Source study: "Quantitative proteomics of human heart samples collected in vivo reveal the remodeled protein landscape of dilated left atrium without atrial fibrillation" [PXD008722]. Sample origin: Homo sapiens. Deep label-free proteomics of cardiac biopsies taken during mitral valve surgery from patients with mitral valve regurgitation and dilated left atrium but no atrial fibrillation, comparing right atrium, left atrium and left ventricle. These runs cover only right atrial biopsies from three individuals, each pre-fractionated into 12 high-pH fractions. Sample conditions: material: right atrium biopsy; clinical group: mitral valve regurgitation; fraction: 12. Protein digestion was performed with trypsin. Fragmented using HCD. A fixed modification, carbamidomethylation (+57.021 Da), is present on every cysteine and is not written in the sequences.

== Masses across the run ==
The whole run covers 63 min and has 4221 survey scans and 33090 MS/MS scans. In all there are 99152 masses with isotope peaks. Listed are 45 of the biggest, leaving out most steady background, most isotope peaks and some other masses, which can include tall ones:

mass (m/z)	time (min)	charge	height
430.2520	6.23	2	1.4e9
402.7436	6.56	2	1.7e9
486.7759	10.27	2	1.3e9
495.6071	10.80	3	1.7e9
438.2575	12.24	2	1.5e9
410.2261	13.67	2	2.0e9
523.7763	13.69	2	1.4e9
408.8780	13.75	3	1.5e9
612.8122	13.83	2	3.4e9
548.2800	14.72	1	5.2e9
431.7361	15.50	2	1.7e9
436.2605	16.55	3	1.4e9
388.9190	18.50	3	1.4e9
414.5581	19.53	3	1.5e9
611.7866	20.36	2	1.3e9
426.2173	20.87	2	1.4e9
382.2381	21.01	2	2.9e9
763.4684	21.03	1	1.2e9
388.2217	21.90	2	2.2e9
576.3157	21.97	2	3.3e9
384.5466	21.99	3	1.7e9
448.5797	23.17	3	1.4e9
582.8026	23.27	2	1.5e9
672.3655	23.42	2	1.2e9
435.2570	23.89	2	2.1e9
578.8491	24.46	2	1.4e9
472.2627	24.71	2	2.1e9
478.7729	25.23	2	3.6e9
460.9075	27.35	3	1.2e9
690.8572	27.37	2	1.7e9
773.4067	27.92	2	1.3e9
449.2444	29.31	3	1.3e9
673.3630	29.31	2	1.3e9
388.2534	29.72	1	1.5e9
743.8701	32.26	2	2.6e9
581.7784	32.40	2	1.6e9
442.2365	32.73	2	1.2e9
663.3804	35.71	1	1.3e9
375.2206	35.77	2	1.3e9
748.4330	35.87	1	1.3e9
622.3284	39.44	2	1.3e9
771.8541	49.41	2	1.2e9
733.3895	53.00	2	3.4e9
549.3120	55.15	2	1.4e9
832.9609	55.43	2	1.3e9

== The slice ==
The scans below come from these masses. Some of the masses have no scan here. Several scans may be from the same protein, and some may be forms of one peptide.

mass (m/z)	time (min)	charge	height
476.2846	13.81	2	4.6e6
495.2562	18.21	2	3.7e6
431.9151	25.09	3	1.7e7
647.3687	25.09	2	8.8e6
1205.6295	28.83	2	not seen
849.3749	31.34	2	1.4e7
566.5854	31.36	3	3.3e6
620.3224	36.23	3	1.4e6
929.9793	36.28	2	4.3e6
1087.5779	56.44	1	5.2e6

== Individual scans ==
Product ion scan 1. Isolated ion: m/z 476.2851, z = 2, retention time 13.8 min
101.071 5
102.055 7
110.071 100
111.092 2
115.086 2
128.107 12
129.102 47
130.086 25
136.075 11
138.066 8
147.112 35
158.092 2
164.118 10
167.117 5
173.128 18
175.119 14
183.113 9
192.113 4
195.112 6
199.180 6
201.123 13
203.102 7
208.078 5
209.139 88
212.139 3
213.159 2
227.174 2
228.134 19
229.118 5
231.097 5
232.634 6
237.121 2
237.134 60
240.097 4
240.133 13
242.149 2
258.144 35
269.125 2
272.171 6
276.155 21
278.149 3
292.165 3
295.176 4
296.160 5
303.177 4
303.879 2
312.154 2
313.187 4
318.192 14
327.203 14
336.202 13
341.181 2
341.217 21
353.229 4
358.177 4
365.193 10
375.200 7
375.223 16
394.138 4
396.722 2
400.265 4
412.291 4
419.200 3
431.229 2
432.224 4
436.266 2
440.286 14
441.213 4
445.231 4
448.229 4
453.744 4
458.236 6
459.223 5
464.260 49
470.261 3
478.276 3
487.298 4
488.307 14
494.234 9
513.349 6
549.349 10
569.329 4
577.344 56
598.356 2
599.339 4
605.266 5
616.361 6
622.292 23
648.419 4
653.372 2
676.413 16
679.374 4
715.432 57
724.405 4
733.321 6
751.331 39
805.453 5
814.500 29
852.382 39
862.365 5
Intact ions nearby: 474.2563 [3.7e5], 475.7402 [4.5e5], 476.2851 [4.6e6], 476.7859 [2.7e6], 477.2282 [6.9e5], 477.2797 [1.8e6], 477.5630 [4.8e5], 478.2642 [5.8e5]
Marked peaks: 101.07 -> imm(Q) | 102.06 -> imm(E) | 110.07 -> imm(H) | 129.10 -> y1-H2O | 130.09 -> y1-NH3 | 147.11 -> y1 | 201.12 -> int VE-CO | 209.14 -> a2 | 213.16 -> int IV | 228.13 -> int VQ | 229.12 -> int VE | 232.63 -> b4++ | 237.13 -> b2 | 242.15 -> int QI | 258.14 -> y2-H2O | 276.16 -> y2 | 318.19 -> b3-H2O | 327.20 -> int VVQ | 336.20 -> b3 | 341.22 -> int VQI | 375.22 -> y3 | 436.27 -> a4 | 440.29 -> int VVQI | 464.26 -> b4 | 470.26 -> int QIVE | 488.31 -> y4 | 549.35 -> a5 | 577.34 -> b5 | 598.36 -> y5-H2O | 599.34 -> y5-NH3 | 616.36 -> y5 | 648.42 -> a6 | 676.41 -> b6 | 715.43 -> y6 | 805.45 -> b7 | 814.50 -> y7
Interpretation: HVVQIVEK, probability 99%
Source protein: SR-related and CTD-associated factor 4 (SCAF4, O95104)

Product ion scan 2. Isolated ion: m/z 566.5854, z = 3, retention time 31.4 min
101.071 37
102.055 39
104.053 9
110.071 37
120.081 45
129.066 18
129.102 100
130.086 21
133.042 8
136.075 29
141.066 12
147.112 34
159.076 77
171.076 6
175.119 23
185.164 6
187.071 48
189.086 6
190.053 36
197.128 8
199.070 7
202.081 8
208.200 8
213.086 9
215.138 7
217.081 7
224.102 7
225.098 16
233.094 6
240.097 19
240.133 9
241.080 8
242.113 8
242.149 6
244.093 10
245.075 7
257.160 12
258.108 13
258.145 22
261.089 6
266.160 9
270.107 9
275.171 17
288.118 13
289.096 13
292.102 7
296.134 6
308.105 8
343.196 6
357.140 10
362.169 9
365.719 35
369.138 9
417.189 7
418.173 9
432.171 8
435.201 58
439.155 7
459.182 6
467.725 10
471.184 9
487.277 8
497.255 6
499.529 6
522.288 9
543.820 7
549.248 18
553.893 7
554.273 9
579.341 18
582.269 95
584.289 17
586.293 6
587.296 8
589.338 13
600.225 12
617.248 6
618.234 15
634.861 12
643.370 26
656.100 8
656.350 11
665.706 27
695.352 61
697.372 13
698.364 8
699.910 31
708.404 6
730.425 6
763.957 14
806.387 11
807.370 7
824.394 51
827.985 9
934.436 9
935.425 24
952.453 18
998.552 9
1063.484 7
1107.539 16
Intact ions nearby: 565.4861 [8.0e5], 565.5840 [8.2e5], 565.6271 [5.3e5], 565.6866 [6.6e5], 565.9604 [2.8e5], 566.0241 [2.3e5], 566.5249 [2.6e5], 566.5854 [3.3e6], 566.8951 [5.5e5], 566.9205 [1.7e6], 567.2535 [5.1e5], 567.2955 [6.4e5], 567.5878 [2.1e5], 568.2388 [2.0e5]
Marked peaks: 101.07 -> imm(Q) | 102.06 -> imm(E) | 120.08 -> imm(F) | 129.10 -> y1-H2O | 130.09 -> y1-NH3 | 133.04 -> imm(C(cam)) | 147.11 -> y1 | 159.08 -> a2 | 171.08 -> int TS-H2O | 187.07 -> b2 | 189.09 -> int TS | 202.08 -> int SN | 240.10 -> int EQ-H2O | 244.09 -> int NE | 257.16 -> y2-H2O | 258.11 -> int EQ | 258.15 -> y2-NH3 | 270.11 -> b3-H2O | 275.17 -> y2 | 288.12 -> b3 | 289.10 -> int CQ | 308.11 -> int FC | 357.14 -> b4-H2O | 417.19 -> y3-H2O | 418.17 -> y3-NH3 | 432.17 -> int TSNE | 435.20 -> y3 | 459.18 -> int SNEQ | 467.73 -> y7-H2O++ | 471.18 -> b5-H2O | 549.25 -> int LFCQ | 582.27 -> y4 | 600.23 -> b6-H2O | 618.23 -> b6 | 695.35 -> y5 | 806.39 -> y6-H2O | 807.37 -> y6-NH3 | 824.39 -> y6 | 934.44 -> y7-H2O | 935.43 -> y7-NH3 | 952.45 -> y7 | 1063.48 -> y8-NH3
Interpretation: DATSNEQQELFCQK, probability 99%
Source protein: Serine/threonine-protein phosphatase 2A 56 kDa regulatory subunit alpha isoform (PPP2R5A, Q15172)

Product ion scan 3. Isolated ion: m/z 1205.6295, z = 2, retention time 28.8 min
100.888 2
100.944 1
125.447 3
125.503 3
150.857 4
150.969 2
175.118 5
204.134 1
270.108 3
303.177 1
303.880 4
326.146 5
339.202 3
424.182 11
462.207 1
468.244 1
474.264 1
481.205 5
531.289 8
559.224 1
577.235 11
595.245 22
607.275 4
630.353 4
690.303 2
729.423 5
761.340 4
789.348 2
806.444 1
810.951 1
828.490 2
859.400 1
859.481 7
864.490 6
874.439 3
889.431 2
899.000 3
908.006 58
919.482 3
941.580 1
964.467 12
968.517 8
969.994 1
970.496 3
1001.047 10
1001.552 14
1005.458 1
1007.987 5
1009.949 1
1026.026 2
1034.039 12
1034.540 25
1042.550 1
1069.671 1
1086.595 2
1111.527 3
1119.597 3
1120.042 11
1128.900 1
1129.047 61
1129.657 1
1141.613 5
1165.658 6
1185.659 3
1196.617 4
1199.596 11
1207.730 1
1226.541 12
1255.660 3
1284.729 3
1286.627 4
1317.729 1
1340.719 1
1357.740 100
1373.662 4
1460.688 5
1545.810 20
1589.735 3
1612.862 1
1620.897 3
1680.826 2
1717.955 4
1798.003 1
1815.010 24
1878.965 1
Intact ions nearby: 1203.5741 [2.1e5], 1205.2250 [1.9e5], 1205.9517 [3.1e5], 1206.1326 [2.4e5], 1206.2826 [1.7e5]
Marked peaks: 204.13 -> y2 | 270.11 -> int PGD | 326.15 -> b5 | 424.18 -> int PGPGD | 462.21 -> b7-H2O | 474.26 -> y6 | 531.29 -> y7 | 577.24 -> b8-H2O | 595.25 -> b8 | 630.35 -> y8 | 729.42 -> y9 | 789.35 -> b10 | 810.95 -> y17++ | 828.49 -> y10 | 859.48 -> y18++ | 899.00 -> y19-H2O++ | 908.01 -> y19++ | 941.58 -> y11 | 1034.04 -> y22-NH3++ | 1034.54 -> y22-NH3++ iso1 | 1042.55 -> y22++ | 1069.67 -> y12 | 1119.60 -> y24++ | 1196.62 -> p-NH3++ | 1620.90 -> y17 | 1680.83 -> b18 | 1717.96 -> y18 | 1815.01 -> y19 | 1878.97 -> b20
Interpretation: GGGPGPGDPPPSETHKLVVVGGGGVGK via the M+1 peak, probability 99%
Source protein: Ras-related protein R-Ras (RRAS, P10301)

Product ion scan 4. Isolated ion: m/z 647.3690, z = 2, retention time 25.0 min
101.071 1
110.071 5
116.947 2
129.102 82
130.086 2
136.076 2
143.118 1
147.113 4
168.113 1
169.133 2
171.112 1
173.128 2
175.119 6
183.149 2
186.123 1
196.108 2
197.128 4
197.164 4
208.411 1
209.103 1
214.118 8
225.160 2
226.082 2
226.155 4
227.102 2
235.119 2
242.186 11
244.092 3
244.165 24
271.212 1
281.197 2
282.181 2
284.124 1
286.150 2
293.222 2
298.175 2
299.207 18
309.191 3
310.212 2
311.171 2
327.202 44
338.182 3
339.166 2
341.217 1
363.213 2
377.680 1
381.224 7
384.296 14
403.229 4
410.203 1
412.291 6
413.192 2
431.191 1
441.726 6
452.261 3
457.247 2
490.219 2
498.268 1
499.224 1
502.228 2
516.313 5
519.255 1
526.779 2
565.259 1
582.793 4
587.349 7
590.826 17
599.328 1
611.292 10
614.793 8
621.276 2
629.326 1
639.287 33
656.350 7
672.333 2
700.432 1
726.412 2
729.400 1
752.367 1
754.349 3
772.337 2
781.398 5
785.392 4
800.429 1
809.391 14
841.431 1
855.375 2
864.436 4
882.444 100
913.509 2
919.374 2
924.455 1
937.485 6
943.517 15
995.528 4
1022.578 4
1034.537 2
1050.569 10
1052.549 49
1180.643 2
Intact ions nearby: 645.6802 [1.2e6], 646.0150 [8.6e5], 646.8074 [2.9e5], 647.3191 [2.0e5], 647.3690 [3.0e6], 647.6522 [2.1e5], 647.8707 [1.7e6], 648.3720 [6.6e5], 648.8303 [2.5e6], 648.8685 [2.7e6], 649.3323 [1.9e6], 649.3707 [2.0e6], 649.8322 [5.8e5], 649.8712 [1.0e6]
Marked peaks: 110.07 -> imm(H) | 129.10 -> y1-H2O | 130.09 -> y1-NH3 | 143.12 -> int GL-CO | 147.11 -> y1 | 171.11 -> int GL | 186.12 -> int KG | 209.10 -> int AH | 225.16 -> b2-NH3 | 226.16 -> y2-H2O | 227.10 -> int PE | 235.12 -> int HP | 242.19 -> b2 | 244.17 -> y2 | 271.21 -> a3 | 281.20 -> b3-H2O | 282.18 -> b3-NH3 | 284.12 -> int PEG | 299.21 -> b3 | 363.21 -> y3-H2O | 381.22 -> y3 | 384.30 -> a4 | 412.29 -> b4 | 413.19 -> int GFAH | 431.19 -> int PEGF | 441.73 -> y8++ | 452.26 -> y4 | 498.27 -> y9++ | 502.23 -> int PEGFA | 526.78 -> y10++ | 590.83 -> y11++ | 599.33 -> y5 | 639.29 -> int PEGFAH | 656.35 -> y6 | 785.39 -> y7 | 864.44 -> y8-H2O | 882.44 -> y8 | 913.51 -> b9 | 995.53 -> y9 | 1022.58 -> a10 | 1034.54 -> y10-H2O | 1050.57 -> b10 | 1052.55 -> y10 | 1180.64 -> y11
Interpretation: IKGLPEGFAHPK, probability 99%
Source protein: Sulfide:quinone oxidoreductase, mitochondrial (SQOR, Q9Y6N5)

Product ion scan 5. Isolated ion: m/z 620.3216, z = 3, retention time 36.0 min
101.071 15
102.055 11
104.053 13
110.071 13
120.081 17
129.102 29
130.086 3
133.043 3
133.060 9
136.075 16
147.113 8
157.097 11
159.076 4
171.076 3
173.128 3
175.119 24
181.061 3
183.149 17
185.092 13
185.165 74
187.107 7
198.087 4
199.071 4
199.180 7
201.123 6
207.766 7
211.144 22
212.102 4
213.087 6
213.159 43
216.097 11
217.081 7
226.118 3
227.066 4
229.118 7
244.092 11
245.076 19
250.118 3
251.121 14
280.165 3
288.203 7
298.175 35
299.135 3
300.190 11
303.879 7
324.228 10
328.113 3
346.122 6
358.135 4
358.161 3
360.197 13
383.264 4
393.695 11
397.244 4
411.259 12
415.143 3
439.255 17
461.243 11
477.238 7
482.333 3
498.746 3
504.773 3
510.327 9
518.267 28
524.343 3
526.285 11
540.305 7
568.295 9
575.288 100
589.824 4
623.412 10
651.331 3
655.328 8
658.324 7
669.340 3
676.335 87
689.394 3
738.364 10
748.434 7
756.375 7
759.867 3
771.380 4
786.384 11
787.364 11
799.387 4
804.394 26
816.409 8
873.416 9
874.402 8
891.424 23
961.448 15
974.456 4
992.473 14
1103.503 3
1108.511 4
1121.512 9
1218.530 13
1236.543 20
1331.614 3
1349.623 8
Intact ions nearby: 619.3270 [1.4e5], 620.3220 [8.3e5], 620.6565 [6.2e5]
Marked peaks: 101.07 -> imm(Q) | 102.06 -> imm(E) | 157.10 -> int SP-CO | 159.08 -> int TG | 175.12 -> y1 | 183.15 -> int PL-CO | 185.09 -> int SP | 185.17 -> a2 | 187.11 -> int VS | 198.09 -> int SQ-H2O | 201.12 -> int ID-CO | 211.14 -> int PL | 213.16 -> b2 | 216.10 -> int SQ | 217.08 -> int DE-CO | 227.07 -> int DE-H2O | 229.12 -> int ID | 245.08 -> int DE | 251.12 -> y5-NH3++ | 280.17 -> int SPL-H2O | 298.18 -> int SPL | 300.19 -> b3 | 324.23 -> int PLI | 328.11 -> int DET-H2O | 346.12 -> int DET | 358.16 -> int IDE | 360.20 -> y3 | 393.70 -> y8-H2O++ | 397.24 -> b4 | 411.26 -> int SPLI | 439.26 -> int PLID | 461.24 -> y4 | 482.33 -> a5 | 510.33 -> b5 | 518.27 -> y5 | 568.30 -> int PLIDE | 575.29 -> y6 | 623.41 -> b6 | 658.32 -> y7-H2O | 669.34 -> int PLIDET | 676.34 -> y7 | 771.38 -> y15-H2O++ | 786.38 -> y8-H2O | 787.36 -> y8-NH3 | 804.39 -> y8 | 873.42 -> y9-H2O | 874.40 -> y9-NH3 | 891.42 -> y9 | 974.46 -> y10-H2O | 992.47 -> y10 | 1103.50 -> y11-H2O | 1121.51 -> y11 | 1218.53 -> y12-H2O | 1236.54 -> y12 | 1331.61 -> y13-H2O | 1349.62 -> y13
Interpretation: IVSPLIDETSQTGGTGQR, probability 99%
Source protein: Dual specificity calcium/calmodulin-dependent 3',5'-cyclic nucleotide phosphodiesterase 1C (PDE1C, Q14123)

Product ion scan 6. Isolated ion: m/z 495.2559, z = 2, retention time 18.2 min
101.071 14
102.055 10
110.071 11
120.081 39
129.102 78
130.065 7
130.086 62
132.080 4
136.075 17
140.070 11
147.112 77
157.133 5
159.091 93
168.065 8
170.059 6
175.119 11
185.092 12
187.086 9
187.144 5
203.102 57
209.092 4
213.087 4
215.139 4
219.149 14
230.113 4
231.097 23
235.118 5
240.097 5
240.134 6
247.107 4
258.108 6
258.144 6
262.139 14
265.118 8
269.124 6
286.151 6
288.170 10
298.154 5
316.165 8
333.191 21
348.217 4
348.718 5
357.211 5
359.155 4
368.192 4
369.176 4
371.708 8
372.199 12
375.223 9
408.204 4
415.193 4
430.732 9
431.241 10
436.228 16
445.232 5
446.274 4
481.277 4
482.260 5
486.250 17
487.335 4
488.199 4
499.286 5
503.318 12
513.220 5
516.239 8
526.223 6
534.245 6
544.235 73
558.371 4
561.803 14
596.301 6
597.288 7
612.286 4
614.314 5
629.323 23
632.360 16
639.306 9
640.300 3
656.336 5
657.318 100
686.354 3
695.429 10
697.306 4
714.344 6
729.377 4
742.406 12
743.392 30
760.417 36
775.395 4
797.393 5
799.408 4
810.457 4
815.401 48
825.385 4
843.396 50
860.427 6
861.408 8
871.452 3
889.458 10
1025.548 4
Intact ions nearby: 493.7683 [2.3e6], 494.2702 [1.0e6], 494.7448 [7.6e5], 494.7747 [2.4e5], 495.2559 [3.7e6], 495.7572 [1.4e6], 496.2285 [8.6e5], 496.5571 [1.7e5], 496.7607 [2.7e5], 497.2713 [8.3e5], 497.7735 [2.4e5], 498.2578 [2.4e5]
Marked peaks: 102.06 -> a1 | 129.10 -> y1-H2O | 130.09 -> y1-NH3 | 147.11 -> y1 | 159.09 -> imm(W) | 269.12 -> b2-NH3 | 286.15 -> b2 | 316.17 -> y2-NH3 | 333.19 -> y2 | 415.19 -> b3 | 430.73 -> y6++ | 446.27 -> y3 | 486.25 -> p-H2O++ | 516.24 -> a4 | 526.22 -> b4-H2O | 544.24 -> b4 | 629.32 -> a5 | 639.31 -> b5-H2O | 657.32 -> b5 | 686.35 -> y5-H2O | 815.40 -> a6 | 825.39 -> b6-H2O | 843.40 -> b6
Interpretation: EREELWK, probability 99%
Source protein: Serine/threonine-protein phosphatase 2A 56 kDa regulatory subunit alpha isoform (PPP2R5A, Q15172) (or a close relative)

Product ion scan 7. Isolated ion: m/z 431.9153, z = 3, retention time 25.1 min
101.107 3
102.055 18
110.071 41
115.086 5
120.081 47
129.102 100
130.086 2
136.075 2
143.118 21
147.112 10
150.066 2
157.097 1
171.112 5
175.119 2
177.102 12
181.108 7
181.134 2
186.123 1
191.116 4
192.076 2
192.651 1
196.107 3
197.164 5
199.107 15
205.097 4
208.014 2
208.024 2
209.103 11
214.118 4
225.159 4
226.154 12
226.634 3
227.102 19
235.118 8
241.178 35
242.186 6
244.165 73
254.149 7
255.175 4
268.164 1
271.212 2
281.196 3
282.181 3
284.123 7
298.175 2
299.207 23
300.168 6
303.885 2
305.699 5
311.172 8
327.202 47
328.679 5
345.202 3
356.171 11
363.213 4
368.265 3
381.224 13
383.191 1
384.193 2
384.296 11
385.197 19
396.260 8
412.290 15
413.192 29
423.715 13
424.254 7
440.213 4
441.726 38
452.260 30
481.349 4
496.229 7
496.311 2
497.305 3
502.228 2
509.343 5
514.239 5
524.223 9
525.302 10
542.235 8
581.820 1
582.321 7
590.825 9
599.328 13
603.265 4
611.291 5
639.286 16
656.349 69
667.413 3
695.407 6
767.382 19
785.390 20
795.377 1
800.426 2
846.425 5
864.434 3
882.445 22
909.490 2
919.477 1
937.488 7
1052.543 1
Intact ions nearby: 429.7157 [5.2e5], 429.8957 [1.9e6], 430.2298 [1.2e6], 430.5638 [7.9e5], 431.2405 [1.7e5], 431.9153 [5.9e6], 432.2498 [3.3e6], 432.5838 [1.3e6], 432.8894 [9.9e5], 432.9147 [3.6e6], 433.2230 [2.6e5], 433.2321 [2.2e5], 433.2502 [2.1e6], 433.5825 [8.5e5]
The same neutral mass as scan 4, at another charge and at about the same time. Recurring here: that scan's y4, y5, y6, y7, y8, y8++, y10 and y11++.
Marked peaks: 101.11 -> imm(K) | 102.06 -> imm(E) | 110.07 -> imm(H) | 120.08 -> imm(F) | 129.10 -> y1-H2O | 130.09 -> y1-NH3 | 143.12 -> int GL-CO | 147.11 -> y1 | 171.11 -> int GL | 177.10 -> int GF-CO | 181.11 -> int AH-CO | 186.12 -> int KG | 191.12 -> y3++ | 199.11 -> int PE-CO | 205.10 -> int GF | 209.10 -> int AH | 225.16 -> b2-NH3 | 226.15 -> y2-H2O | 226.63 -> y4++ | 227.10 -> int PE | 235.12 -> int HP | 242.19 -> b2 | 244.17 -> y2 | 255.18 -> b5++ | 268.16 -> int GLP | 271.21 -> a3 | 281.20 -> b3-H2O | 282.18 -> b3-NH3 | 284.12 -> int PEG | 299.21 -> b3 | 300.17 -> y5++ | 328.68 -> y6++ | 356.17 -> int FAH | 363.21 -> y3-H2O | 381.22 -> y3 | 384.19 -> y7-H2O++ | 384.30 -> a4 | 396.26 -> int KGLP | 412.29 -> b4 | 413.19 -> int GFAH | 441.73 -> y8++ | 452.26 -> y4 | 481.35 -> a5 | 502.23 -> int PEGFA | 509.34 -> b5 | 581.82 -> y11-H2O++ | 590.83 -> y11++ | 599.33 -> y5 | 639.29 -> int PEGFAH | 656.35 -> y6 | 667.41 -> a7 | 695.41 -> b7 | 767.38 -> y7-H2O | 785.39 -> y7 | 864.43 -> y8-H2O | 882.45 -> y8 | 1052.54 -> y10
Interpretation: IKGLPEGFAHPK, probability 99%
Source protein: Sulfide:quinone oxidoreductase, mitochondrial (SQOR, Q9Y6N5)

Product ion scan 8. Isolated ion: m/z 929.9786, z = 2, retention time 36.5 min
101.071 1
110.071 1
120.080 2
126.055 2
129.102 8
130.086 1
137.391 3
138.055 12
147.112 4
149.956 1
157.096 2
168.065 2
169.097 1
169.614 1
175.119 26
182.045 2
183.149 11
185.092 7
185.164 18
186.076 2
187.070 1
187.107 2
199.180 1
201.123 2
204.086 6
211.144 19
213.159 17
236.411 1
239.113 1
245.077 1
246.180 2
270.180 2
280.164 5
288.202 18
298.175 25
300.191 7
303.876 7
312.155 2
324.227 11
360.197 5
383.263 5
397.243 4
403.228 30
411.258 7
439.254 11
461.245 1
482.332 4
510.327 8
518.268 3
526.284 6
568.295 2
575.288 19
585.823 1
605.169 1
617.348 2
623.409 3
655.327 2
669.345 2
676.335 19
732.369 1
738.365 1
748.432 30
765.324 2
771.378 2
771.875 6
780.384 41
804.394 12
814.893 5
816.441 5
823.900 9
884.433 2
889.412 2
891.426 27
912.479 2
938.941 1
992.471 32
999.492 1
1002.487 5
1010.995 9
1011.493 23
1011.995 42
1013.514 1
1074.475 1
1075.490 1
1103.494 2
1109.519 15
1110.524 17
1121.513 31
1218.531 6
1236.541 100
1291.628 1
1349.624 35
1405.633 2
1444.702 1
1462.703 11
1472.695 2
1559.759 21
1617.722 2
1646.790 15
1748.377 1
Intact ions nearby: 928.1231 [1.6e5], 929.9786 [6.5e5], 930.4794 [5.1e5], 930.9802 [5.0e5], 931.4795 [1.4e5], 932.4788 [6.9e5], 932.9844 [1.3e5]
Same neutral mass as scan 5, in a different charge state and at about the same time. The peaks in common include scan 5's y6, y7, y8, y9, y10, y11, y12 and y13.
Marked peaks: 101.07 -> imm(Q) | 157.10 -> int SP-CO | 169.10 -> int VS-H2O | 175.12 -> y1 | 183.15 -> int PL-CO | 185.09 -> int SP | 185.16 -> a2 | 187.11 -> int VS | 211.14 -> int PL | 213.16 -> b2 | 245.08 -> int DE | 280.16 -> int SPL-H2O | 298.18 -> int SPL | 300.19 -> b3 | 324.23 -> int PLI | 360.20 -> y3 | 397.24 -> b4 | 411.26 -> int SPLI | 439.25 -> int PLID | 461.25 -> y4 | 482.33 -> a5 | 510.33 -> b5 | 518.27 -> y5 | 568.30 -> int PLIDE | 575.29 -> y6 | 623.41 -> b6 | 669.35 -> int PLIDET | 676.34 -> y7 | 771.38 -> y15-H2O++ | 771.88 -> y15-NH3++ | 780.38 -> y15++ | 804.39 -> y8 | 814.89 -> y16-H2O++ | 823.90 -> y16++ | 891.43 -> y9 | 992.47 -> y10 | 1103.49 -> y11-H2O | 1121.51 -> y11 | 1218.53 -> y12-H2O | 1236.54 -> y12 | 1349.62 -> y13 | 1444.70 -> y14-H2O | 1462.70 -> y14 | 1559.76 -> y15 | 1646.79 -> y16
Interpretation: IVSPLIDETSQTGGTGQR, probability 99%
Source protein: Dual specificity calcium/calmodulin-dependent 3',5'-cyclic nucleotide phosphodiesterase 1C (PDE1C, Q14123)

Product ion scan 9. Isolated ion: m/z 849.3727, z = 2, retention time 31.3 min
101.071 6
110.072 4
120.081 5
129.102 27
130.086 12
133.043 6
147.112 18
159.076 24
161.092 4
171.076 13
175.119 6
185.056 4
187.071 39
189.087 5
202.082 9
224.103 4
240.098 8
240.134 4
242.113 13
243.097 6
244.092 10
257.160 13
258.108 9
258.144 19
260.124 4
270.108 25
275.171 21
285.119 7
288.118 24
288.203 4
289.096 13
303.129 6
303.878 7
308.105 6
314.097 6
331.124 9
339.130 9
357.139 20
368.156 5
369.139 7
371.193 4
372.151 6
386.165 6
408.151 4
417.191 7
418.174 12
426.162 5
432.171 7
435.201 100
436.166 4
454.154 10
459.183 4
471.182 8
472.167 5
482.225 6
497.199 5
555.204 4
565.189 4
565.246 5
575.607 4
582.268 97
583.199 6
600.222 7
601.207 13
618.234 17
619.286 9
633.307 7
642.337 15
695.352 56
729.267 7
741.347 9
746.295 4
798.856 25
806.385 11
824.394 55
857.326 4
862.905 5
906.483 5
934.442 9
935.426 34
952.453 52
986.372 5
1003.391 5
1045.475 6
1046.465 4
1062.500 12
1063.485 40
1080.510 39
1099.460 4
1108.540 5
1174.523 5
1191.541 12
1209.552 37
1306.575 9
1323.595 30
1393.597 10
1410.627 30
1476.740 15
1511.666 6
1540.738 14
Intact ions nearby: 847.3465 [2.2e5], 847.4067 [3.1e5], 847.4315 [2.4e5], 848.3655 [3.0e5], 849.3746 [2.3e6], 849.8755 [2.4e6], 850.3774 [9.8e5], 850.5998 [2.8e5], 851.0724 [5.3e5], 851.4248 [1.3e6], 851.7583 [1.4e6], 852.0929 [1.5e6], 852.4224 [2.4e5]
Same neutral mass as scan 2, at another charge and at about the same time. Recurring here: that scan's b6, y1, y2, y3, y4, y5, y6 and y7.
Marked peaks: 101.07 -> imm(Q) | 120.08 -> imm(F) | 129.10 -> y1-H2O | 130.09 -> y1-NH3 | 133.04 -> imm(C(cam)) | 147.11 -> y1 | 159.08 -> a2 | 161.09 -> int TS-CO | 171.08 -> int TS-H2O | 187.07 -> b2 | 189.09 -> int TS | 202.08 -> int SN | 240.10 -> int EQ-H2O | 244.09 -> int NE | 257.16 -> y2-H2O | 258.11 -> int EQ | 258.14 -> y2-NH3 | 260.12 -> a3 | 270.11 -> b3-H2O | 275.17 -> y2 | 285.12 -> int TSN-H2O | 288.12 -> b3 | 289.10 -> int CQ | 303.13 -> int TSN | 308.11 -> int FC | 331.12 -> int SNE | 357.14 -> b4-H2O | 368.16 -> int EQQ-H2O | 371.19 -> int QEL | 372.15 -> int NEQ | 386.17 -> int EQQ | 417.19 -> y3-H2O | 418.17 -> y3-NH3 | 432.17 -> int TSNE | 435.20 -> y3 | 436.17 -> int FCQ | 459.18 -> int SNEQ | 471.18 -> b5-H2O | 472.17 -> b5-NH3 | 565.25 -> y4-NH3 | 582.27 -> y4 | 600.22 -> b6-H2O | 601.21 -> b6-NH3 | 618.23 -> b6 | 695.35 -> y5 | 729.27 -> b7-NH3 | 746.30 -> b7 | 806.39 -> y6-H2O | 824.39 -> y6 | 857.33 -> b8-NH3 | 934.44 -> y7-H2O | 935.43 -> y7-NH3 | 952.45 -> y7 | 986.37 -> b9-NH3 | 1003.39 -> b9 | 1062.50 -> y8-H2O | 1063.49 -> y8-NH3 | 1080.51 -> y8 | 1191.54 -> y9-H2O | 1209.55 -> y9 | 1306.58 -> y10-NH3 | 1323.60 -> y10 | 1393.60 -> y11-NH3 | 1410.63 -> y11 | 1511.67 -> y12
Interpretation: DATSNEQQELFCQK, probability 99%
Source protein: Serine/threonine-protein phosphatase 2A 56 kDa regulatory subunit alpha isoform (PPP2R5A, Q15172)

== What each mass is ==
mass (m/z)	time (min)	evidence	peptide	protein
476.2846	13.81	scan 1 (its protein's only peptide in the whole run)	HVVQIVEK	SCAF4 (rests on one peptide)
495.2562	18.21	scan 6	EREELWK	PPP2R5A (or a close relative)
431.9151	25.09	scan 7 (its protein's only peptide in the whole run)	IKGLPEGFAHPK	SQOR (rests on one peptide)
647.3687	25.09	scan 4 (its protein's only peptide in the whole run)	IKGLPEGFAHPK	SQOR (rests on one peptide)
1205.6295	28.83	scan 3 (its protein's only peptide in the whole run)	GGGPGPGDPPPSETHKLVVVGGGGVGK via the M+1 peak	RRAS (rests on one peptide)
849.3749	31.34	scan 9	DATSNEQQELFCQK	PPP2R5A
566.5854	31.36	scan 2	DATSNEQQELFCQK	PPP2R5A
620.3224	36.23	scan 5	IVSPLIDETSQTGGTGQR	PDE1C
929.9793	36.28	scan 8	IVSPLIDETSQTGGTGQR	PDE1C
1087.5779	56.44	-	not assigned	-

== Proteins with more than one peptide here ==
- Scans 2, 6 and 9: 2 peptides of Serine/threonine-protein phosphatase 2A 56 kDa regulatory subunit alpha isoform (PPP2R5A, Q15172). These scans cover residues 61-74 and 450-456 of its 486 residues. 1 of the peptides could also come from a close relative.